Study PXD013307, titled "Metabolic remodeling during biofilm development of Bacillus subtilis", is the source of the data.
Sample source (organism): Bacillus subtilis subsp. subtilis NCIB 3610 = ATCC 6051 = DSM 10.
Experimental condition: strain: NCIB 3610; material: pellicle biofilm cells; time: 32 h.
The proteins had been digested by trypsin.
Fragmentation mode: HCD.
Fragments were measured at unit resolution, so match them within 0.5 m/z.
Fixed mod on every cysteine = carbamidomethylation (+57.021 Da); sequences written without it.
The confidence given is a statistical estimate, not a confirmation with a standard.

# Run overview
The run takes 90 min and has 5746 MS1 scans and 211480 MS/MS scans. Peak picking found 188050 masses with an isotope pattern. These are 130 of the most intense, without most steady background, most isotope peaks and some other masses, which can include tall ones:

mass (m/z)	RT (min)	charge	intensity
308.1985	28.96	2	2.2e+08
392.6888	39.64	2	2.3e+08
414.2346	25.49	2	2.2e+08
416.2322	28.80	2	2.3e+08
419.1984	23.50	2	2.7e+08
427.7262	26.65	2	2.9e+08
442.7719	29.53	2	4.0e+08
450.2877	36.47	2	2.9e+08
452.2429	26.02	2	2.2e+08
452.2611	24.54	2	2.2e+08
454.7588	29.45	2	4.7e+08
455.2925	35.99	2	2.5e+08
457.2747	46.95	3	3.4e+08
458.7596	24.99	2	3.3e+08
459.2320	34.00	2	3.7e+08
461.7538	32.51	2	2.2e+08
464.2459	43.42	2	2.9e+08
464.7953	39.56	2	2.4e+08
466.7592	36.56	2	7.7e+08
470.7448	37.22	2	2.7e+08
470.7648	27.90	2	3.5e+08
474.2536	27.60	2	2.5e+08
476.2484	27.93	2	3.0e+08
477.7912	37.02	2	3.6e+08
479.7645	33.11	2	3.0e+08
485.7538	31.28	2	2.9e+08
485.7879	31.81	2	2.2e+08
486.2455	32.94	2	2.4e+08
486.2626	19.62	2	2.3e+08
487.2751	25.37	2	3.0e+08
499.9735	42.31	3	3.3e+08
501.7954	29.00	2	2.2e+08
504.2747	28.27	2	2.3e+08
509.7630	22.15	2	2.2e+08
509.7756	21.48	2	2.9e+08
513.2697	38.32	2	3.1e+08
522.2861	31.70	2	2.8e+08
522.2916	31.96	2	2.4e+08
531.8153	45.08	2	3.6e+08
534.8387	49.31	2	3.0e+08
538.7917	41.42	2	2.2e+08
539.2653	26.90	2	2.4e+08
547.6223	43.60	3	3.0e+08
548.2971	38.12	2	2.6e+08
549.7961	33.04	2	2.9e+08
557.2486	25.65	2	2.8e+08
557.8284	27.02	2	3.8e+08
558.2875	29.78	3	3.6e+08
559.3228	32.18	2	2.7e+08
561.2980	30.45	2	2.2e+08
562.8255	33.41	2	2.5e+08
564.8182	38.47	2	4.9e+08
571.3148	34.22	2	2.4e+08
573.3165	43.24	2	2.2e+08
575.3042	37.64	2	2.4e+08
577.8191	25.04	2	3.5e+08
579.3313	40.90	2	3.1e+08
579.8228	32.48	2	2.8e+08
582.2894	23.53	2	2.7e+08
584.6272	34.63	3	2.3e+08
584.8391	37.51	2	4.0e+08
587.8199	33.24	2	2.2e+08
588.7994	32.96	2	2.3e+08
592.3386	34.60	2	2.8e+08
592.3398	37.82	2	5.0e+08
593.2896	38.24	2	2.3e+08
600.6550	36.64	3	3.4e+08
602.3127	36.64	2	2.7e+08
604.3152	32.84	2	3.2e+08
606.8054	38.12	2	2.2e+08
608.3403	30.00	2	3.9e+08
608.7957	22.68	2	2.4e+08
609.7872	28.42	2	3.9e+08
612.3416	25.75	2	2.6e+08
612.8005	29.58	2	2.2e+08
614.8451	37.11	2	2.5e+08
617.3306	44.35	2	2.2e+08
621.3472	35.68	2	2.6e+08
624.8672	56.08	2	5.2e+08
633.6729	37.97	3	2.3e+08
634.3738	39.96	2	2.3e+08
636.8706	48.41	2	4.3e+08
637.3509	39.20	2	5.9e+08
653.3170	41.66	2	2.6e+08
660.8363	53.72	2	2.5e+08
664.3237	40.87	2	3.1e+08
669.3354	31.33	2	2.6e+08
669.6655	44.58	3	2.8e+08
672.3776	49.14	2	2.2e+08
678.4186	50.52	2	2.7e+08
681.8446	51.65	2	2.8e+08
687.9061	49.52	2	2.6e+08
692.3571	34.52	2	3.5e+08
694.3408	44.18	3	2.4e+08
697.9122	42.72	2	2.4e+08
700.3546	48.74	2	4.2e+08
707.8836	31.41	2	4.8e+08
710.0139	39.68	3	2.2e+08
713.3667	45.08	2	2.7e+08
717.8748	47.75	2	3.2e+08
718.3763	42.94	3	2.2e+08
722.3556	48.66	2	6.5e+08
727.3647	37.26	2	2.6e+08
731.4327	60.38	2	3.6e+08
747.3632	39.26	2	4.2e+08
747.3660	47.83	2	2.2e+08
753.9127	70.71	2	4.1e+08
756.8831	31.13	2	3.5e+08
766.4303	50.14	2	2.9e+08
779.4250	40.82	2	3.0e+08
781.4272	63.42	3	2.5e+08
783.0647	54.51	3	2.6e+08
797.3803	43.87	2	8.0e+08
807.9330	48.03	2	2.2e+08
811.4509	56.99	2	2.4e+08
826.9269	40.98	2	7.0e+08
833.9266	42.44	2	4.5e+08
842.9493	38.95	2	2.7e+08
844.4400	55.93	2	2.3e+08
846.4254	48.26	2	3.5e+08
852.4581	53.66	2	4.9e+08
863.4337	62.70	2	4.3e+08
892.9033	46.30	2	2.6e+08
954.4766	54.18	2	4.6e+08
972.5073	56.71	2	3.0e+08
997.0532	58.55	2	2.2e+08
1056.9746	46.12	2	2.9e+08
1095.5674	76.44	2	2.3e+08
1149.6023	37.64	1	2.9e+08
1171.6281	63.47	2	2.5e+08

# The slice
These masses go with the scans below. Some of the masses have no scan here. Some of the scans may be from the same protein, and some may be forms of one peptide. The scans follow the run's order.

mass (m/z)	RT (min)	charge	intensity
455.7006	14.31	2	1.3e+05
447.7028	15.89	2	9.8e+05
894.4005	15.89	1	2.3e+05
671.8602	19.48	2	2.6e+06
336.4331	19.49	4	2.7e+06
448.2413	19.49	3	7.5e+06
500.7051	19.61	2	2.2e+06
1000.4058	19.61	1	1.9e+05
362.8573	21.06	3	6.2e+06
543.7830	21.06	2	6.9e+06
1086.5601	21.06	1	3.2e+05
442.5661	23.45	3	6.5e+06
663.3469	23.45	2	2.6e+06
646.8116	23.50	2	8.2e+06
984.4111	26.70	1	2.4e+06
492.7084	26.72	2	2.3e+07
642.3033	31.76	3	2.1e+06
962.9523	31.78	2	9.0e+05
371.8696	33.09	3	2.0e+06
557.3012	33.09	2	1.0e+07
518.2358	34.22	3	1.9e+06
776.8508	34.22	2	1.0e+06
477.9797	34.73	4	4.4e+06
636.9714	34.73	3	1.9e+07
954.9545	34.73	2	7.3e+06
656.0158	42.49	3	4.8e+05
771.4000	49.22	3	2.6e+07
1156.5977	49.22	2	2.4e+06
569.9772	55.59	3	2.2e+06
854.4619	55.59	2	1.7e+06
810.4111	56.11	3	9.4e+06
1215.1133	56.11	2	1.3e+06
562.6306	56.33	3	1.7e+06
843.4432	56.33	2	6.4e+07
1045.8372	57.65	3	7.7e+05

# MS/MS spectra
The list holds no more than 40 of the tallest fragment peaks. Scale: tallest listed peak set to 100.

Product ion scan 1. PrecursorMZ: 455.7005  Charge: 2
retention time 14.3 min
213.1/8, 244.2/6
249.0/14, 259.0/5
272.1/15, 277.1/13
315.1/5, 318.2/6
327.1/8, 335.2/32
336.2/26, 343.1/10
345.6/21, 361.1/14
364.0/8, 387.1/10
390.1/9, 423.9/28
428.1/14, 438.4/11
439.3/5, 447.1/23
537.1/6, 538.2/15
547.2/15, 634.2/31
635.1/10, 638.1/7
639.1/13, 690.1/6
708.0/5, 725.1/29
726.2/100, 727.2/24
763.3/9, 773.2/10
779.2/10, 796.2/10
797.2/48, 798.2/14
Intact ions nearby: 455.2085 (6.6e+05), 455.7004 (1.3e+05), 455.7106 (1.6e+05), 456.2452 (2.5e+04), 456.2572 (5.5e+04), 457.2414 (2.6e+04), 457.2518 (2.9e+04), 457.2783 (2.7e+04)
Ion assignments: y3 +SVR 361.1; y5 +GE 547.2; y6 +S 634.2; y7 +E 763.3; b2 +M[Oxidation]E 277.1; b3 +S 364.0; y3-H2O 343.1; b2-H2O 259.0; a2 249.0; y6 M+1 635.1
Assignment: M[Oxidation]ESGESVR, probability 95%
Source protein: Uncharacterized Nudix hydrolase YvcI (yvcI, O06972)

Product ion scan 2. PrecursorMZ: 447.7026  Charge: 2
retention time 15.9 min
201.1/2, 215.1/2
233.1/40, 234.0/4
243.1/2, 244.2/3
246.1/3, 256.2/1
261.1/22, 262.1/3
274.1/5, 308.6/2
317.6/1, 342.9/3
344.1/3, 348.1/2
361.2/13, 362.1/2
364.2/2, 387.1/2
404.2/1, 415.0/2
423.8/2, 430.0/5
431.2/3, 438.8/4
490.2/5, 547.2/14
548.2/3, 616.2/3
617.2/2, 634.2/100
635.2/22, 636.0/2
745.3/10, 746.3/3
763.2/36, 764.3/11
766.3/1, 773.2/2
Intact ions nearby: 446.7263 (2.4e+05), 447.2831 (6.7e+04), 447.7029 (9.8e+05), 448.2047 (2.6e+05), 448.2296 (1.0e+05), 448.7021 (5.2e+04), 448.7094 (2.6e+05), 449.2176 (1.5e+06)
Relative to scan 1, this peptide measures about 16.00 Da lighter. The peaks in common include that scan's y3, y5, y6 and y7. Moved by the same mass: that scan's b2 to 261.1, b3 to 348.1.
Ion assignments: y2 +VR 274.1; y3 +S 361.2; y4 +E 490.2; y5 +G 547.2; y6 +S 634.2; y7 +E 763.2; b2 +ME 261.1; b3 +S 348.1; y3-NH3 344.1; y6-H2O 616.2; y7-H2O 745.3; b4-H2O 387.1; a2 233.1; p-H2O++ 438.8; y3 M+1 362.1; y5 M+1 548.2; y6 M+1 635.2; y7-H2O M+1 746.3; y7 M+1 764.3
Assignment: MESGESVR, probability 99%
Source protein: Uncharacterized Nudix hydrolase YvcI (yvcI, O06972)

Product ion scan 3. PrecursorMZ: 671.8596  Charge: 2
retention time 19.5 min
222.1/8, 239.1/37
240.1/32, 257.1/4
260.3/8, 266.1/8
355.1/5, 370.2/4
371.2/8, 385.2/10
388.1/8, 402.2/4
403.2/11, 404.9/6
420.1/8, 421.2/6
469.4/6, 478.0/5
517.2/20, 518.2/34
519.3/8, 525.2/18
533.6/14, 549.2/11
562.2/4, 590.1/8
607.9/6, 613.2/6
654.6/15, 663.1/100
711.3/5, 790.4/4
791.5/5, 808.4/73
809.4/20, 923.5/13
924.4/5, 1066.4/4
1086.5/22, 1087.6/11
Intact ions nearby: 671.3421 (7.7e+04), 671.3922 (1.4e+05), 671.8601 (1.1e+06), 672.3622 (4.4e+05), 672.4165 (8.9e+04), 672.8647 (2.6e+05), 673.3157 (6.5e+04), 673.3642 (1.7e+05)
Ion assignments: y2 +LK 260.3; y3 +Q 388.1; y4 +H 525.2; y6 +SV 711.3; y7 +P 808.4; y7++ 404.9; y8 +D 923.5; y9 +Y 1086.5; y10++ +K 607.9; b2 +QK 257.1; b3 +Y 420.1; y3-H2O 370.2; y3-NH3 371.2; y7-NH3 791.5; b2-H2O 239.1; b3-H2O 402.2; b3-NH3 403.2; b4-H2O 517.2; b4-NH3 518.2; b9-NH3 1066.4; p-H2O++ 663.1; b4-NH3 M+1 519.3; y7 M+1 809.4; y8 M+1 924.4; y9 M+1 1087.6
Assignment: QKYDPSVHQLK, probability 99%
Source protein: Oligopeptide transport ATP-binding protein OppF (oppF, P24137)

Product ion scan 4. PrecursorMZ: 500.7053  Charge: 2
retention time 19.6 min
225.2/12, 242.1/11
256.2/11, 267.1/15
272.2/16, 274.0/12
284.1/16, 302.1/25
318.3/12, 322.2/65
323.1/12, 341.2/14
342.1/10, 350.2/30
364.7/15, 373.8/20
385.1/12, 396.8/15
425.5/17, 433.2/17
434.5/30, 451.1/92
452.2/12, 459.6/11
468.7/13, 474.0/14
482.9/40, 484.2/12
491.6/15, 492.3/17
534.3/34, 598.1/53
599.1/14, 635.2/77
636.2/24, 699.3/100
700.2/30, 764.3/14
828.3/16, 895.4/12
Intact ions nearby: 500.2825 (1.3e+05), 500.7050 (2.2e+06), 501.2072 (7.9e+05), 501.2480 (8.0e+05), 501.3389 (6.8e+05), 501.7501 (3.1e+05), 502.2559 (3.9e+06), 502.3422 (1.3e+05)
Ion assignments: y2 +FR 322.2; y3 +E 451.1; y4 +M[Oxidation] 598.1; y5 +T 699.3; y5++ 350.2; y6 +E 828.3; b3 +DGE 302.1; b3-H2O 284.1; b4-H2O 385.1; a3 274.0; p-H2O++ 491.6; y3 M+1 452.2; y4 M+1 599.1; y5 M+1 700.2
Assignment: DGETM[Oxidation]EFR, probability 99%
Source protein: Oligopeptide transport ATP-binding protein OppF (oppF, P24137)

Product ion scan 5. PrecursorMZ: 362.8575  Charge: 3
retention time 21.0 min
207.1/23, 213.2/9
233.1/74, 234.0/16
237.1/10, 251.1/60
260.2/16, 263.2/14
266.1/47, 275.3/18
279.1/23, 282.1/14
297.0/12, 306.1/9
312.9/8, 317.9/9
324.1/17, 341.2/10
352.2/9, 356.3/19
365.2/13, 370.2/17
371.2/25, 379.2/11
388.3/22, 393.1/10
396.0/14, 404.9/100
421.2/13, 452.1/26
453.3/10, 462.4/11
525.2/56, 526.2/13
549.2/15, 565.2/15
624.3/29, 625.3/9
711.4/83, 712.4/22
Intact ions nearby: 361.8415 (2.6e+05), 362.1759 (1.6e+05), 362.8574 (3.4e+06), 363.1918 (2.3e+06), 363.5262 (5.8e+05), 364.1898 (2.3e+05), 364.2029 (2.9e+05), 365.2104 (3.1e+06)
Against scan 3, this peptide measures about 256.15 Da lighter. Shared peaks include that scan's y2, y3, y4, y6 and y7++.
Ion assignments: y2 +LK 260.2; y3 +Q 388.3; y4 +H 525.2; y4++ 263.2; y5 +V 624.3; y5++ 312.9; y6 +S 711.4; y6++ 356.3; y7++ +P 404.9; b2 +YD 279.1; b5++ +PSV 282.1; y3-H2O 370.2; y3-NH3 371.2; a2 251.1; y4 M+1 526.2; y5 M+1 625.3; y6 M+1 712.4
Assignment: YDPSVHQLK, probability 99%
Source protein: Oligopeptide transport ATP-binding protein OppF (oppF, P24137)

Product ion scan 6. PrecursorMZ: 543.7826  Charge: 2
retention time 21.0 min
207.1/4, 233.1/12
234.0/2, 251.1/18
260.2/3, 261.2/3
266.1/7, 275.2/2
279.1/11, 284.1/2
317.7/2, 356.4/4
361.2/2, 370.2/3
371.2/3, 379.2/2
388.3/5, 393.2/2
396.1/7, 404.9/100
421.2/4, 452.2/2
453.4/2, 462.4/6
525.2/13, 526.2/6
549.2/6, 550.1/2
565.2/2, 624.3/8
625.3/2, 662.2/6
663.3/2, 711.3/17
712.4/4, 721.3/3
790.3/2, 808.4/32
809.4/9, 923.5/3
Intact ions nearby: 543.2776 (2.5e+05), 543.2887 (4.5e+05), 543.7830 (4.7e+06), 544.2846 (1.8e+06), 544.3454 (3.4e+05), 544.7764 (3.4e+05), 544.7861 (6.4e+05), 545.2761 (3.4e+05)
The same neutral mass as scan 5, at another charge and at about the same time. The peaks in common include that scan's b2, y2, y3, y4, y5, y6, y6++ and y7++.
Ion assignments: y2 +LK 260.2; y3 +Q 388.3; y4 +H 525.2; y5 +V 624.3; y6 +S 711.3; y6++ 356.4; y7 +P 808.4; y7++ 404.9; b2 +YD 279.1; y3-H2O 370.2; y3-NH3 371.2; a2 251.1; y4 M+1 526.2; y5 M+1 625.3; y6 M+1 712.4; y7 M+1 809.4
Assignment: YDPSVHQLK, probability 99%
Source protein: Oligopeptide transport ATP-binding protein OppF (oppF, P24137)

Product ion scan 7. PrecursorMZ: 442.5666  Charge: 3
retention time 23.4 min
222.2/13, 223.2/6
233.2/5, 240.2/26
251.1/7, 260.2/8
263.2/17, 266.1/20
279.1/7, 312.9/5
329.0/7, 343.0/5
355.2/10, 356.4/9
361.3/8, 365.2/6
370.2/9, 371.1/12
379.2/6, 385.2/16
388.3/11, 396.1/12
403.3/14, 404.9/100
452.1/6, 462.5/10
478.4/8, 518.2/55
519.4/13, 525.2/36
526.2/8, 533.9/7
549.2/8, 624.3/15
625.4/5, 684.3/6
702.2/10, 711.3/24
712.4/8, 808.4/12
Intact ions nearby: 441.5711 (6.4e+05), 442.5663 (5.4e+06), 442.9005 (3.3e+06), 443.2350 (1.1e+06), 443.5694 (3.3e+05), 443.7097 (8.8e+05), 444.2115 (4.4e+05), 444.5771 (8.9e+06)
Compared with scan 3, this peptide measures about 17.03 Da lighter. Shared peaks include scan 3's y2, y3, y4, y6, y7 and y7++. Moved by the same mass: that scan's b2 to 240.2, b3 to 403.3.
Ion assignments: y2 +LK 260.2; y3 +Q 388.3; y4 +H 525.2; y4++ 263.2; y5 +V 624.3; y5++ 312.9; y6 +S 711.3; y7 +P 808.4; y7++ 404.9; y8++ +D 462.5; b2 +[Gln->pyro-Glu]-QK 240.2; b3 +Y 403.3; b4 +D 518.2; b6 +PS 702.2; b9++ +VHQ 533.9; y3-H2O 370.2; y3-NH3 371.1; b2-H2O 222.2; b3-H2O 385.2; b6-H2O 684.3; b4 M+1 519.4; y4 M+1 526.2; y5 M+1 625.4; y6 M+1 712.4
Assignment: [Gln->pyro-Glu]-QKYDPSVHQLK, probability 99%
Source protein: Oligopeptide transport ATP-binding protein OppF (oppF, P24137)

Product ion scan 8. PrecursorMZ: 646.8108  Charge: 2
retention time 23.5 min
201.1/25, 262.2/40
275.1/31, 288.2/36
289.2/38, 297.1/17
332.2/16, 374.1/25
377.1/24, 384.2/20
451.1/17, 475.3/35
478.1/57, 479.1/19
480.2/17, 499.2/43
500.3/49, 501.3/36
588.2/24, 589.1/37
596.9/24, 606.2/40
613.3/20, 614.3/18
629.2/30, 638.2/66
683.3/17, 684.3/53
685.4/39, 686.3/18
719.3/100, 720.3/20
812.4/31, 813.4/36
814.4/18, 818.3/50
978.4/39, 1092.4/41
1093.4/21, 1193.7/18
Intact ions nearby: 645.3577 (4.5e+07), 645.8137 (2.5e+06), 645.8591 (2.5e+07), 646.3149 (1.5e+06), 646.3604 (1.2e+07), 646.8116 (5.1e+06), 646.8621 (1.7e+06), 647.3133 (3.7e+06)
Ion assignments: y2 +DK 262.2; y3 +D 377.1; y4 +T 478.1; y5 +Q 606.2; y6 +L 719.3; y7 +V 818.3; y8 +C 978.4; y9 +N 1092.4; y10 +T 1193.7; b2 +VT 201.1; b3-H2O 297.1; y5-H2O or y10-H2O++ 588.2; y4 M+1 479.1; y6 M+1 720.3; y9 M+1 1093.4
Assignment: VTNCVLQTDDK, probability 99%
Source protein: Uncharacterized Nudix hydrolase YvcI (yvcI, O06972)

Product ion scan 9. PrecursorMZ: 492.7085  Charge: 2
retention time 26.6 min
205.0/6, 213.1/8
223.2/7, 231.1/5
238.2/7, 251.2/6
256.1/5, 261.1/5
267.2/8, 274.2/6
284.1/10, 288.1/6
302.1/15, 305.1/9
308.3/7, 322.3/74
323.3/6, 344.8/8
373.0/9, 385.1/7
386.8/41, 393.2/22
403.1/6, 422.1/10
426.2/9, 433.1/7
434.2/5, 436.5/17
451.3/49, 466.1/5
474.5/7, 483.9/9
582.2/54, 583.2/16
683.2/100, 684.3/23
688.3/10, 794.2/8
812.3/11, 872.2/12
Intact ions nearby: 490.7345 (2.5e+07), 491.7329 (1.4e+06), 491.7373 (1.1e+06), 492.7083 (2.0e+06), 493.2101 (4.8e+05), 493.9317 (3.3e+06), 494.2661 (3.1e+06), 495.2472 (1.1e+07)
Relative to scan 4, the neutral mass is about 15.99 Da lighter. The peaks in common include scan 4's b3, y2 and y3. Moved by the same mass: scan 4's y4 to 582.2, y5 to 683.2, y6 to 812.3.
Ion assignments: y2 +FR 322.3; y3 +E 451.3; y4 +M 582.2; y5 +T 683.2; y6 +E 812.3; b3 +DGE 302.1; b4 +T 403.1; y2-NH3 305.1; y3-H2O 433.1; y7-H2O++ 426.2; b3-H2O 284.1; b4-H2O 385.1; a3 274.2; p-H2O++ 483.9; y4 M+1 583.2; y5 M+1 684.3
Assignment: DGETMEFR, probability 99%
Source protein: Oligopeptide transport ATP-binding protein OppF (oppF, P24137)

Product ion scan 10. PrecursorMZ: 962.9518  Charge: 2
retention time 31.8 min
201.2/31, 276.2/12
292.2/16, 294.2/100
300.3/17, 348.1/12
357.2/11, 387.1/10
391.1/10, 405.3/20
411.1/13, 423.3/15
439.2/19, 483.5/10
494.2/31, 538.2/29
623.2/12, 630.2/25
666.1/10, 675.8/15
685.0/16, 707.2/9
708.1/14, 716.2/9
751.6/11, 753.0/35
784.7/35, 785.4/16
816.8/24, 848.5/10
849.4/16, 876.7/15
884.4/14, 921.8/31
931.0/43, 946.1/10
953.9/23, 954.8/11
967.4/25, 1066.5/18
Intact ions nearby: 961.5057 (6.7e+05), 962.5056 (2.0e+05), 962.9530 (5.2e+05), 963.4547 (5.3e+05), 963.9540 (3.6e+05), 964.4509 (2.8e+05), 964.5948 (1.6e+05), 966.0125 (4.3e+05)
Ion assignments: y2 +FK 294.2; y3 +E 423.3; y4 +A 494.2; y5 +E 623.2; y7 +CT 884.4; y13++ 784.7; b3 +EVK 357.2; y2-H2O 276.2; y3-H2O 405.3; a2 201.2; p-H2O++ 953.9
Assignment: EVKPGHFVM[Oxidation]CTEAEFK, probability 99%
Source protein: Oligopeptide transport ATP-binding protein OppF (oppF, P24137)

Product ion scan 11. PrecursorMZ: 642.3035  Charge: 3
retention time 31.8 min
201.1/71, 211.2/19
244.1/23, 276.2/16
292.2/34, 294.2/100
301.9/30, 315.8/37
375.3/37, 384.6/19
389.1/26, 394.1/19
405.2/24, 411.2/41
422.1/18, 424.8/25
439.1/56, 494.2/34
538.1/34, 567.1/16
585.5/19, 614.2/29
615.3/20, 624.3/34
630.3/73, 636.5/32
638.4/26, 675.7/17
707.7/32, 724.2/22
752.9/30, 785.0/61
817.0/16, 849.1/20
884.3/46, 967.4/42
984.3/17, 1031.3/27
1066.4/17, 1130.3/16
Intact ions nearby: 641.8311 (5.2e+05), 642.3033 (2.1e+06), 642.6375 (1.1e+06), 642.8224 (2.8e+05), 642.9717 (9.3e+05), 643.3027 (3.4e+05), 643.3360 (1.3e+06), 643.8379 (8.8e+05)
The same neutral mass as scan 10, in a different charge state and at about the same time. The peaks in common include scan 10's y2, y4, y7 and y13++.
Ion assignments: y2 +FK 294.2; y4 +AE 494.2; y6 +TE 724.2; y7 +C 884.3; y8 +M[Oxidation] 1031.3; y9 +V 1130.3; y11++ +HF 707.7; y13++ +PG 785.0; y14++ +K 849.1; y2-H2O 276.2; y3-H2O 405.2; b2-H2O 211.2; a2 201.1; b6-H2O or y10-H2O++ 630.3; p-H2O+++ 636.5
Assignment: EVKPGHFVM[Oxidation]CTEAEFK, probability 99%
Source protein: Oligopeptide transport ATP-binding protein OppF (oppF, P24137)

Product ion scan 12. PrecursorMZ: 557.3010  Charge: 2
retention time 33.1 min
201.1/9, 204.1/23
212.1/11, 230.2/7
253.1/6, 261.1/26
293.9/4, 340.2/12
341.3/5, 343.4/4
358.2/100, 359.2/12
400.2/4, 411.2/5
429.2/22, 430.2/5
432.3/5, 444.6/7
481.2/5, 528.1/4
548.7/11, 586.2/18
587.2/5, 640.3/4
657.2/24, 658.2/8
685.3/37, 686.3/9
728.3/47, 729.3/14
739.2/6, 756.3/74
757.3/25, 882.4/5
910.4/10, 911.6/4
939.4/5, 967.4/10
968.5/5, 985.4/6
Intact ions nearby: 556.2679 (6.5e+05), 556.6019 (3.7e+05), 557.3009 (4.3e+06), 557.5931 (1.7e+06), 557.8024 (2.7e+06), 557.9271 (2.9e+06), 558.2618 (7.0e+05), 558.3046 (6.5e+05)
Ion assignments: y2 +GK 204.1; y3 +G 261.1; y4 +P 358.2; y5 +A 429.2; b3 +RGW 400.2; b4 +W 586.2; b5 +V 685.3; b6 +A 756.3; b8 +PG 910.4; b9 +G 967.4; y4-H2O 340.2; y5-H2O 411.2; b6-NH3 739.2; y4 M+1 359.2; y5 M+1 430.2; b4 M+1 587.2; b5 M+1 686.3; b6 M+1 757.3; b8 M+1 911.6; b9 M+1 968.5
Assignment: RGWWVAPGGK, probability 99%
Source protein: Uncharacterized Nudix hydrolase YvcI (yvcI, O06972)

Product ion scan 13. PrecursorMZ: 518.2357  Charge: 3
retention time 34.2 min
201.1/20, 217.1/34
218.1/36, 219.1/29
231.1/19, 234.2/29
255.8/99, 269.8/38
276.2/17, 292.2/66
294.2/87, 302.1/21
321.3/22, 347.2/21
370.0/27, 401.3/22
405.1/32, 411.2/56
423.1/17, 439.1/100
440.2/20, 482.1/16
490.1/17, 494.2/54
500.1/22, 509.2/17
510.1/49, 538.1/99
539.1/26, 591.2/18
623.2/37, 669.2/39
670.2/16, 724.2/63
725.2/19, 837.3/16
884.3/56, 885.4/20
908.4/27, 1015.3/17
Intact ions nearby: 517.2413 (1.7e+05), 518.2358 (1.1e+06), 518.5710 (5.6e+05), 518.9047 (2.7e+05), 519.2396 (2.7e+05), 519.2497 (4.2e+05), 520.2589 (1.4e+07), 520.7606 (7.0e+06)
Against scan 11, the neutral mass is about 372.20 Da lighter. The peaks in common include that scan's y2, y4, y6 and y7.
Ion assignments: y2 +FK 294.2; y3 +E 423.1; y4 +A 494.2; y5 +E 623.2; y6 +T 724.2; y7 +C 884.3; y8 +M 1015.3; b3 +PGH 292.2; b4 +F 439.1; b5 +V 538.1; b5++ 269.8; b6 +M 669.2; y2-H2O 276.2; b4 M+1 440.2; b5 M+1 539.1; b6 M+1 670.2; y6 M+1 725.2; y7 M+1 885.4
Assignment: PGHFVMCTEAEFK, probability 99%
Source protein: Oligopeptide transport ATP-binding protein OppF (oppF, P24137)

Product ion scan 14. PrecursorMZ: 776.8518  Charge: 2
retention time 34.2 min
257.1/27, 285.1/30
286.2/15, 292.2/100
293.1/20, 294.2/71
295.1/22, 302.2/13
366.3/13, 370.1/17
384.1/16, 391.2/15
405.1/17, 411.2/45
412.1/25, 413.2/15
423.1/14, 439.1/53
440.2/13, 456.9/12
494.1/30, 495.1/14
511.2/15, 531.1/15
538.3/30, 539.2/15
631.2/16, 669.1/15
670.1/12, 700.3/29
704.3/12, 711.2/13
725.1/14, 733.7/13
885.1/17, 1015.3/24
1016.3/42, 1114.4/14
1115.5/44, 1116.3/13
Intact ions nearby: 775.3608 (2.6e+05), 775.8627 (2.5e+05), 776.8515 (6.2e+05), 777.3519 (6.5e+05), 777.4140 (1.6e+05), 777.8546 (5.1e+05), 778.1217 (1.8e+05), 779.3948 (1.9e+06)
The same neutral mass as scan 13, at another charge and at about the same time. Recurring here: scan 13's b3, b4, b5, b6, y2, y3, y4 and y8.
Ion assignments: y2 +FK 294.2; y3 +E 423.1; y4 +A 494.1; y8 1015.3; y9 +V 1114.4; y10++ +F 631.2; b3 +PGH 292.2; b4 +F 439.1; b5 +V 538.3; b6 +M 669.1; y3-H2O 405.1; a4 411.2; b4 M+1 440.2
Assignment: PGHFVMCTEAEFK, probability 99%
Source protein: Oligopeptide transport ATP-binding protein OppF (oppF, P24137)

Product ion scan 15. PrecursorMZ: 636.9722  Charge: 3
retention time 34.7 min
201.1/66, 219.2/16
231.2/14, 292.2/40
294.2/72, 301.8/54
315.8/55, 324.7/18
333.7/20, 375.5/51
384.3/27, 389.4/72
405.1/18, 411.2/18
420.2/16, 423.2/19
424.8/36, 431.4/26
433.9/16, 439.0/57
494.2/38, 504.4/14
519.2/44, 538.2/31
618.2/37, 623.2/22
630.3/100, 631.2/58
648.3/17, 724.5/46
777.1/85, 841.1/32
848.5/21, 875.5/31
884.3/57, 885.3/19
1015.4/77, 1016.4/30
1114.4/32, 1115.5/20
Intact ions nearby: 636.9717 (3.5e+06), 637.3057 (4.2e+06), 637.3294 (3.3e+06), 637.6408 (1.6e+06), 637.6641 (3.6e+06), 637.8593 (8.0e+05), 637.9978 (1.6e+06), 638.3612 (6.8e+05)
Against scan 11, the neutral mass is about 15.99 Da lighter. The peaks in common include scan 11's y2, y4, y6 and y7. Shifted by that mass, divided by the ion's charge: that scan's y8 to 1015.4, y9 to 1114.4, y13++ to 777.1, y14++ to 841.1.
Ion assignments: y2 +FK 294.2; y3 +E 423.2; y4 +A 494.2; y5 +E 623.2; y6 +T 724.5; y7 +C 884.3; y8 +M 1015.4; y9 +V 1114.4; y13++ 777.1; y14++ +K 841.1; b6 648.3; b6++ 324.7; y3-H2O 405.1; b9-H2O++ 504.4; a2 201.1; y7 M+1 885.3; y8 M+1 1016.4; y9 M+1 1115.5
Assignment: EVKPGHFVMCTEAEFK, probability 99%
Source protein: Oligopeptide transport ATP-binding protein OppF (oppF, P24137)

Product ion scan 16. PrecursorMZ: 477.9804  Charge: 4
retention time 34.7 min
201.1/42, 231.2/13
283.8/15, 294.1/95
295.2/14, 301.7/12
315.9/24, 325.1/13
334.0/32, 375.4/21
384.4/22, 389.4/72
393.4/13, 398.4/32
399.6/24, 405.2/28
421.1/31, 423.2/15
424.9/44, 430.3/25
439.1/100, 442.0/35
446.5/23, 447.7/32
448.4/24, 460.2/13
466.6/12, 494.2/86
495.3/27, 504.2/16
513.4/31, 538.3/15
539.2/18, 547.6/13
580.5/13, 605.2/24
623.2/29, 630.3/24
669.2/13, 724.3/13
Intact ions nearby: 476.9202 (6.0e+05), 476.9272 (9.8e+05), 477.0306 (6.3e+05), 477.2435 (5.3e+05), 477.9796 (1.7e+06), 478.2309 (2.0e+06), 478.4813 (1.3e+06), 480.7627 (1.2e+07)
Same neutral mass as scan 15, in a different charge state and at about the same time. Shared peaks include that scan's y2, y3, y4, y5 and y6.
Ion assignments: y2 +FK 294.1; y3 +E 423.2; y4 +A 494.2; y5 +E 623.2; y6 +T 724.3; b7++ 398.4; b8++ +V 447.7; b9++ +M 513.4; y3-H2O 405.2; y5-H2O 605.2; b6-H2O 630.3; a2 201.1; y4 M+1 495.3
Assignment: EVKPGHFVMCTEAEFK, probability 99%
Source protein: Oligopeptide transport ATP-binding protein OppF (oppF, P24137)

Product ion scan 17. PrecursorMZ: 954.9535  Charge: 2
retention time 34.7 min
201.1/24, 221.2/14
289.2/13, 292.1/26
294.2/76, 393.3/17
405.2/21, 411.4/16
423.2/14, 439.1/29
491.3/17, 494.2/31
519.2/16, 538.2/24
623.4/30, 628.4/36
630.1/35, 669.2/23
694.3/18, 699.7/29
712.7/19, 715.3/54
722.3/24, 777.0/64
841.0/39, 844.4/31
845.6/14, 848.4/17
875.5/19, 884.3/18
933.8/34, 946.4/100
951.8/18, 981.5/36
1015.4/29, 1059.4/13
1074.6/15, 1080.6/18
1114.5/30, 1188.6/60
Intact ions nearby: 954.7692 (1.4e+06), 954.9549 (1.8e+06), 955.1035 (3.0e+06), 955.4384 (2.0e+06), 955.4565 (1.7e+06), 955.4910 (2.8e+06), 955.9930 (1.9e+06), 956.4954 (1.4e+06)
Same neutral mass as scan 16, in a different charge state and at about the same time. Shared peaks include that scan's y2, y3, y4 and y5.
Ion assignments: y2 +FK 294.2; y3 +E 423.2; y4 +A 494.2; y5 +E 623.4; y7 +CT 884.3; y8 +M 1015.4; y9 +V 1114.5; y13++ 777.0; y14++ +K 841.0; y3-H2O 405.2; a2 201.1; p-H2O++ 946.4
Assignment: EVKPGHFVMCTEAEFK, probability 99%
Source protein: Oligopeptide transport ATP-binding protein OppF (oppF, P24137)

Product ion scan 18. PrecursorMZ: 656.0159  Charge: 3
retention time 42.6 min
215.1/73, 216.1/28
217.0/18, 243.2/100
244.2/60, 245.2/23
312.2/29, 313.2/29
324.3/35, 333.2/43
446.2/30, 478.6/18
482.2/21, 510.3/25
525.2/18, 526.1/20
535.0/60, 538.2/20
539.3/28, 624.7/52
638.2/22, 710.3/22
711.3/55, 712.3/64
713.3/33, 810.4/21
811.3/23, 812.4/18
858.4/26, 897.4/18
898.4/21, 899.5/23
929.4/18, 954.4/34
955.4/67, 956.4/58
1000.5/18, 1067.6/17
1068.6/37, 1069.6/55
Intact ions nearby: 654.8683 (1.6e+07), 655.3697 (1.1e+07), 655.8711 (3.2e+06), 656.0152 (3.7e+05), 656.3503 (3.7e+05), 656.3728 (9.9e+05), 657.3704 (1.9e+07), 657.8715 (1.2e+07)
Ion assignments: none
Assignment: unidentified

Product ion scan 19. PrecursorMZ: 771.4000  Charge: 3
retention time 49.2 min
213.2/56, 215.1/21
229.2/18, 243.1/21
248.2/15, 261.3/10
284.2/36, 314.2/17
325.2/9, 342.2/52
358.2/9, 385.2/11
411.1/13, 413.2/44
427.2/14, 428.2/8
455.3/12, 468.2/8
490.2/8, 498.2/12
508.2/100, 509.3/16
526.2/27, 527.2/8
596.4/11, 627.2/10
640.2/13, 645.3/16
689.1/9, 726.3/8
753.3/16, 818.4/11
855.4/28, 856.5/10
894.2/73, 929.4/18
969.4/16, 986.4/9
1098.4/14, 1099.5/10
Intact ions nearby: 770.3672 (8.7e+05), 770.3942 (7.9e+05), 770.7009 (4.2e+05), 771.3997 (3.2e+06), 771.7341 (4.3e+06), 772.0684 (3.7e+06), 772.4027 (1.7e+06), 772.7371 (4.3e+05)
Ion assignments: y2 +TK 248.2; y3 +Y 411.1; y4 +P 508.2; y5 +H 645.3; y7 +PL 855.4; y8 +N 969.4; y9 +E 1098.4; y15++ 894.2; y15+++ 596.4; y16++ +A 929.4; y17++ +L 986.4; b2 +LV 213.2; b3 +E 342.2; b4 +L 455.3; y4-H2O 490.2; y5-H2O 627.2; a3 314.2; a5 498.2; b10++ or b5 526.2; y4 M+1 509.3; y7 M+1 856.5; y9 M+1 1099.5
Assignment: LVELAPADELYENPLHPYTK, probability 99%
Source protein: Oligopeptide transport ATP-binding protein OppF (oppF, P24137)

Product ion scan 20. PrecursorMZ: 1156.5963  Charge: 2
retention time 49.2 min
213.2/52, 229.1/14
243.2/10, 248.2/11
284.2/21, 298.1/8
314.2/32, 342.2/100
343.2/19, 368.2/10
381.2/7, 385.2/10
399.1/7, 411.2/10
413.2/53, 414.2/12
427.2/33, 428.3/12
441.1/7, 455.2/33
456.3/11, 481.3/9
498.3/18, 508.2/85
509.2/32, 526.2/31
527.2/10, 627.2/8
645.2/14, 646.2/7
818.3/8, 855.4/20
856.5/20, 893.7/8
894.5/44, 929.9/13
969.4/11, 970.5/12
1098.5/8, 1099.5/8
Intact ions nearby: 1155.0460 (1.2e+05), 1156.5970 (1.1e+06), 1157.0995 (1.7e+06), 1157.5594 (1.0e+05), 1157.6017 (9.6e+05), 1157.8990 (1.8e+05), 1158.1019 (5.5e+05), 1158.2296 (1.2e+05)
Same neutral mass as scan 19, in a different charge state and at about the same time. The peaks in common include that scan's y2, y3, y4, y5, y7, y8, y9 and y16++.
Ion assignments: y2 +TK 248.2; y3 +Y 411.2; y4 +P 508.2; y5 +H 645.2; y7 +PL 855.4; y8 +N 969.4; y9 +E 1098.5; y16++ 929.9; b2 +LV 213.2; b3 +E 342.2; b4 +L 455.2; b5 +A 526.2; y5-H2O 627.2; a3 314.2; a4 427.2; a5 498.3; b4 M+1 456.3; y4 M+1 509.2; b5 M+1 527.2; y5 M+1 646.2
Assignment: LVELAPADELYENPLHPYTK, probability 99%
Source protein: Oligopeptide transport ATP-binding protein OppF (oppF, P24137)

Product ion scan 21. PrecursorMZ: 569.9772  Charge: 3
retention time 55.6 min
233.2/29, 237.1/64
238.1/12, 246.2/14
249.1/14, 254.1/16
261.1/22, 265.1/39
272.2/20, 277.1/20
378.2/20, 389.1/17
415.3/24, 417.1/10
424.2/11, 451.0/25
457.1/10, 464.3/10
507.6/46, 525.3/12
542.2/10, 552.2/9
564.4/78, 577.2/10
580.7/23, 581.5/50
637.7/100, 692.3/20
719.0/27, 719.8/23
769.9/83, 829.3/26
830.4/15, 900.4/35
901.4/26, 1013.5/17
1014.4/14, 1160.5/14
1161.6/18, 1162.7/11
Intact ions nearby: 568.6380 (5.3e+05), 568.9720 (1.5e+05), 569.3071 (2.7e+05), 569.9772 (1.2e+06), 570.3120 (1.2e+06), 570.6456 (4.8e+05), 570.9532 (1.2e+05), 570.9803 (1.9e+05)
Ion assignments: y2 +VK 246.2; y4 +SM 464.3; y5 +L 577.2; y6 +D 692.3; y7 +H 829.3; y7++ 415.3; y7+++ 277.1; y8 +A 900.4; y8++ 451.0; y9 +I 1013.5; y9++ 507.6; y10 +F 1160.5; y10++ 580.7; y11++ +L 637.7; y12++ +Y 719.0; y13++ +T 769.9; b3 +GLT 272.2; b3-H2O 254.1; b4-H2O 417.1; y7 M+1 830.4; y8 M+1 901.4; y9 M+1 1014.4
Assignment: GLTYLFIAHDLSMVK, probability 99%
Source protein: Oligopeptide transport ATP-binding protein OppF (oppF, P24137)

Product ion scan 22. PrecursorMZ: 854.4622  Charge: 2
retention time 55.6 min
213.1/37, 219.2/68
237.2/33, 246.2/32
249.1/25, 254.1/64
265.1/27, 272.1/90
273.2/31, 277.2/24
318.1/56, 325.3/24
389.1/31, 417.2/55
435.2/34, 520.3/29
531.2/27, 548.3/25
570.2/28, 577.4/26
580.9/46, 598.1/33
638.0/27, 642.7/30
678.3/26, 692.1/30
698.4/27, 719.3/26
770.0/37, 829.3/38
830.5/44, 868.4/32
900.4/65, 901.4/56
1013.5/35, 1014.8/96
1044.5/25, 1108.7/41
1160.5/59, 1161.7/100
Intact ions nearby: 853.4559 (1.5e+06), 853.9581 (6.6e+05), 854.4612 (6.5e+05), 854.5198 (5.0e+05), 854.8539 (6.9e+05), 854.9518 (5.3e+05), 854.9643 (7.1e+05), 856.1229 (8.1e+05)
Same neutral mass as scan 21, at another charge and at about the same time. Shared peaks include scan 21's y2, y5, y7, y8, y9, y10, y10++ and y12++.
Ion assignments: y2 +VK 246.2; y5 +LSM 577.4; y7 +HD 829.3; y8 +A 900.4; y9 +I 1013.5; y10 +F 1160.5; y10++ 580.9; y12++ +YL 719.3; b3 +GLT 272.1; b4 +Y 435.2; b5 +L 548.3; b3-H2O 254.1; b4-H2O 417.2; b5-NH3 531.2; a5 520.3
Assignment: GLTYLFIAHDLSMVK, probability 99%
Source protein: Oligopeptide transport ATP-binding protein OppF (oppF, P24137)

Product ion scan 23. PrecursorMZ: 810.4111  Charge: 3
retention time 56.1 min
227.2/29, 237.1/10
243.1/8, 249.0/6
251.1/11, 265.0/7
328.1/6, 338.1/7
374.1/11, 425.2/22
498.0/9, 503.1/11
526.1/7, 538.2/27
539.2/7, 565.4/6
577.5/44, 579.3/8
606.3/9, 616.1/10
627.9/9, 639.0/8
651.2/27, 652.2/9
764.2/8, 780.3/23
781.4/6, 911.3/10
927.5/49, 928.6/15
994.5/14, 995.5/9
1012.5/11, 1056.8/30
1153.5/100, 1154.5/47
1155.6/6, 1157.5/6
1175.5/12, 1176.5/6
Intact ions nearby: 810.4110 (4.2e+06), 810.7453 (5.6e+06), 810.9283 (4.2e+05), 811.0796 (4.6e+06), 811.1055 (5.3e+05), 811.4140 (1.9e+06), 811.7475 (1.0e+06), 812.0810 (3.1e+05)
Ion assignments: y3 +SYR 425.2; y4 +L 538.2; y5 +L 651.2; y6 +E 780.3; y7 +F 927.5; y9 +PE 1153.5; y9++ 577.5; y10++ +T 627.9; b3 +GQG 243.1; b6 +LLH 606.3; b9 +GTF 911.3; b10 +T 1012.5; b11 +Y 1175.5; b12++ +T 639.0; b11-H2O 1157.5; b11-H2O++ 579.3; a4 328.1; y4 M+1 539.2; y5 M+1 652.2; y6 M+1 781.4; y7 M+1 928.6; y9 M+1 1154.5; b11 M+1 1176.5
Assignment: GQGLLHGTFTYTPEFELLSYR, probability 99%
Source protein: Uncharacterized Nudix hydrolase YvcI (yvcI, O06972)

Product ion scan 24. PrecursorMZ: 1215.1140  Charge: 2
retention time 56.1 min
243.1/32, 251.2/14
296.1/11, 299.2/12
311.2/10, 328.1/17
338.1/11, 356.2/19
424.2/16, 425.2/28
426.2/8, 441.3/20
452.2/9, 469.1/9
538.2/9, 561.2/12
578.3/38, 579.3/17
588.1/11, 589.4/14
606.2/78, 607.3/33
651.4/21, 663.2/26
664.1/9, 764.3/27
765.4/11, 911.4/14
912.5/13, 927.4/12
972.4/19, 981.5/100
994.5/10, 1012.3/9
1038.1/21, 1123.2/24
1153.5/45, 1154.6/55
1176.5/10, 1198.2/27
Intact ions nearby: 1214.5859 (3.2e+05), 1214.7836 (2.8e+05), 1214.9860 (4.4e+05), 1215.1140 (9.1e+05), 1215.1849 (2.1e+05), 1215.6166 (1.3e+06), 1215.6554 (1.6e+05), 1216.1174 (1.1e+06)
The same neutral mass as scan 23, in a different charge state and at about the same time. Shared peaks include that scan's b3, b6, b9, y3, y4, y5, y7 and y9.
Ion assignments: y3 +SYR 425.2; y4 +L 538.2; y5 +L 651.4; y7 +FE 927.4; y9 +PE 1153.5; y16++ 981.5; b3 +GQG 243.1; b4 +L 356.2; b5 +L 469.1; b6 +H 606.2; b7 +G 663.2; b8 +T 764.3; b9 +F 911.4; b5-NH3 452.2; b6-NH3 589.4; b10-H2O 994.5; a4 328.1; a5 441.3; a6 578.3; y2 or b4-H2O 338.1; y3 M+1 426.2; b6 M+1 607.3; b7 M+1 664.1; b8 M+1 765.4
Assignment: GQGLLHGTFTYTPEFELLSYR, probability 99%
Source protein: Uncharacterized Nudix hydrolase YvcI (yvcI, O06972)

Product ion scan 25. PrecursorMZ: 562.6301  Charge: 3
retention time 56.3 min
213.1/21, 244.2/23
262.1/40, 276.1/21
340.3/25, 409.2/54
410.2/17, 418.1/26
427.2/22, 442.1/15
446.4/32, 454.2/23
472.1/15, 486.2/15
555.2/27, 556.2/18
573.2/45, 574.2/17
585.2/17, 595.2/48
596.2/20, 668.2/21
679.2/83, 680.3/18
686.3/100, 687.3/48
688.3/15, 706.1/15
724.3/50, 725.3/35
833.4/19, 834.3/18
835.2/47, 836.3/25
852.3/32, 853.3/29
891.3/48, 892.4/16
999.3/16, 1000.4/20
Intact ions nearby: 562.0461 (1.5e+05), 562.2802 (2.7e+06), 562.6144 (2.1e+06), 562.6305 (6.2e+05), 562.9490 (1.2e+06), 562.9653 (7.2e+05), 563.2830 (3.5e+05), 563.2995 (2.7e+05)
Ion assignments: y5 679.2; y5++ 340.3; y7 +PD 891.3; y7++ 446.4; b5 472.1; b6 +I 585.2; b5-H2O 454.2; y5 M+1 680.3; y7 M+1 892.4
Assignment: SLLSAIPLPDPDYER, probability 90%
Source protein: Oligopeptide transport ATP-binding protein OppF (oppF, P24137)

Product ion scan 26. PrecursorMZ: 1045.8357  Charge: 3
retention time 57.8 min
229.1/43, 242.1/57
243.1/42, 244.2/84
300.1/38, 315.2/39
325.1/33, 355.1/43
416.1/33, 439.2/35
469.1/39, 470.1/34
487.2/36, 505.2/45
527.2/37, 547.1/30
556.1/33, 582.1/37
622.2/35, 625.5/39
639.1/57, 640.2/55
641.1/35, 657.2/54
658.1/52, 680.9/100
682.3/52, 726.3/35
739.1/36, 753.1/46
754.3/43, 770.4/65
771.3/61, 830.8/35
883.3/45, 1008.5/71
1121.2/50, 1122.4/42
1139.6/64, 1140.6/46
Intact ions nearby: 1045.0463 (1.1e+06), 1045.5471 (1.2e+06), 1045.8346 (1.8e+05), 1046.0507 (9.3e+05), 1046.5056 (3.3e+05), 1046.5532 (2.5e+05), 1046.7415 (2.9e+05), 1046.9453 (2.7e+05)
Ion assignments: y4 556.1; y15++ 830.8; y20++ 1122.4; b2 +LQ 242.1; b10++ 625.5; b11++ +N 682.3; b12++ +L 739.1
Assignment: LQWHDVNDIQNLPMAPGDGHILDFMMK, probability 90%
Source protein: Uncharacterized Nudix hydrolase YvcI (yvcI, O06972)

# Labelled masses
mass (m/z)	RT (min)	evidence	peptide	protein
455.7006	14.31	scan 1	M[Oxidation]ESGESVR	yvcI
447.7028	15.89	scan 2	MESGESVR	yvcI
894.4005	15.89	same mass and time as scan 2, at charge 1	MESGESVR	yvcI
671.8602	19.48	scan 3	QKYDPSVHQLK	oppF
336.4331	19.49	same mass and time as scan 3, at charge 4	QKYDPSVHQLK	oppF
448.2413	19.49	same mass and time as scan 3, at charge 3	QKYDPSVHQLK	oppF
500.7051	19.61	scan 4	DGETM[Oxidation]EFR	oppF
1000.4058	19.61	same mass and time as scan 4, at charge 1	DGETM[Oxidation]EFR	oppF
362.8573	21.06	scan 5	YDPSVHQLK	oppF
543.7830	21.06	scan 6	YDPSVHQLK	oppF
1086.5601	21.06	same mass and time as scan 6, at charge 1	YDPSVHQLK	oppF
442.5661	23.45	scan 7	[Gln->pyro-Glu]-QKYDPSVHQLK	oppF
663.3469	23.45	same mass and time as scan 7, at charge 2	[Gln->pyro-Glu]-QKYDPSVHQLK	oppF
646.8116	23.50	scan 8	VTNCVLQTDDK	yvcI
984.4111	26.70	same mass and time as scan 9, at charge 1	DGETMEFR	oppF
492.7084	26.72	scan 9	DGETMEFR	oppF
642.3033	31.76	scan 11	EVKPGHFVM[Oxidation]CTEAEFK	oppF
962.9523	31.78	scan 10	EVKPGHFVM[Oxidation]CTEAEFK	oppF
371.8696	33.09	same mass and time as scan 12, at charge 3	RGWWVAPGGK	yvcI
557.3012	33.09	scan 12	RGWWVAPGGK	yvcI
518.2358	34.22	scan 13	PGHFVMCTEAEFK	oppF
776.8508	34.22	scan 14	PGHFVMCTEAEFK	oppF
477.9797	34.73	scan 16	EVKPGHFVMCTEAEFK	oppF
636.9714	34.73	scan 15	EVKPGHFVMCTEAEFK	oppF
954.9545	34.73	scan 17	EVKPGHFVMCTEAEFK	oppF
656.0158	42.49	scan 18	unassigned	-
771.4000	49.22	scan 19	LVELAPADELYENPLHPYTK	oppF
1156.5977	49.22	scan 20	LVELAPADELYENPLHPYTK	oppF
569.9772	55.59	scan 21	GLTYLFIAHDLSMVK	oppF
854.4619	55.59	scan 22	GLTYLFIAHDLSMVK	oppF
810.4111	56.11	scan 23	GQGLLHGTFTYTPEFELLSYR	yvcI
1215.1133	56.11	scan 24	GQGLLHGTFTYTPEFELLSYR	yvcI
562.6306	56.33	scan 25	SLLSAIPLPDPDYER	oppF
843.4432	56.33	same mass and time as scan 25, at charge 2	SLLSAIPLPDPDYER	oppF
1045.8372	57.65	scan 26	LQWHDVNDIQNLPMAPGDGHILDFMMK	yvcI

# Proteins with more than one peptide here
- Scans 1, 2, 8, 12, 23, 24 and 26: 5 peptides of Uncharacterized Nudix hydrolase YvcI (yvcI, O06972). These scans cover residues 7-17, 26-43 and 104-151 of its 158 residues.
- Scans 3, 4, 5, 6, 7, 9, 10, 11, 13, 14, 15, 16, 17, 19, 20, 21, 22 and 25: 8 peptides of Oligopeptide transport ATP-binding protein OppF (oppF, P24137). These scans cover residues 201-215, 229-263 and 268-302 of its 305 residues.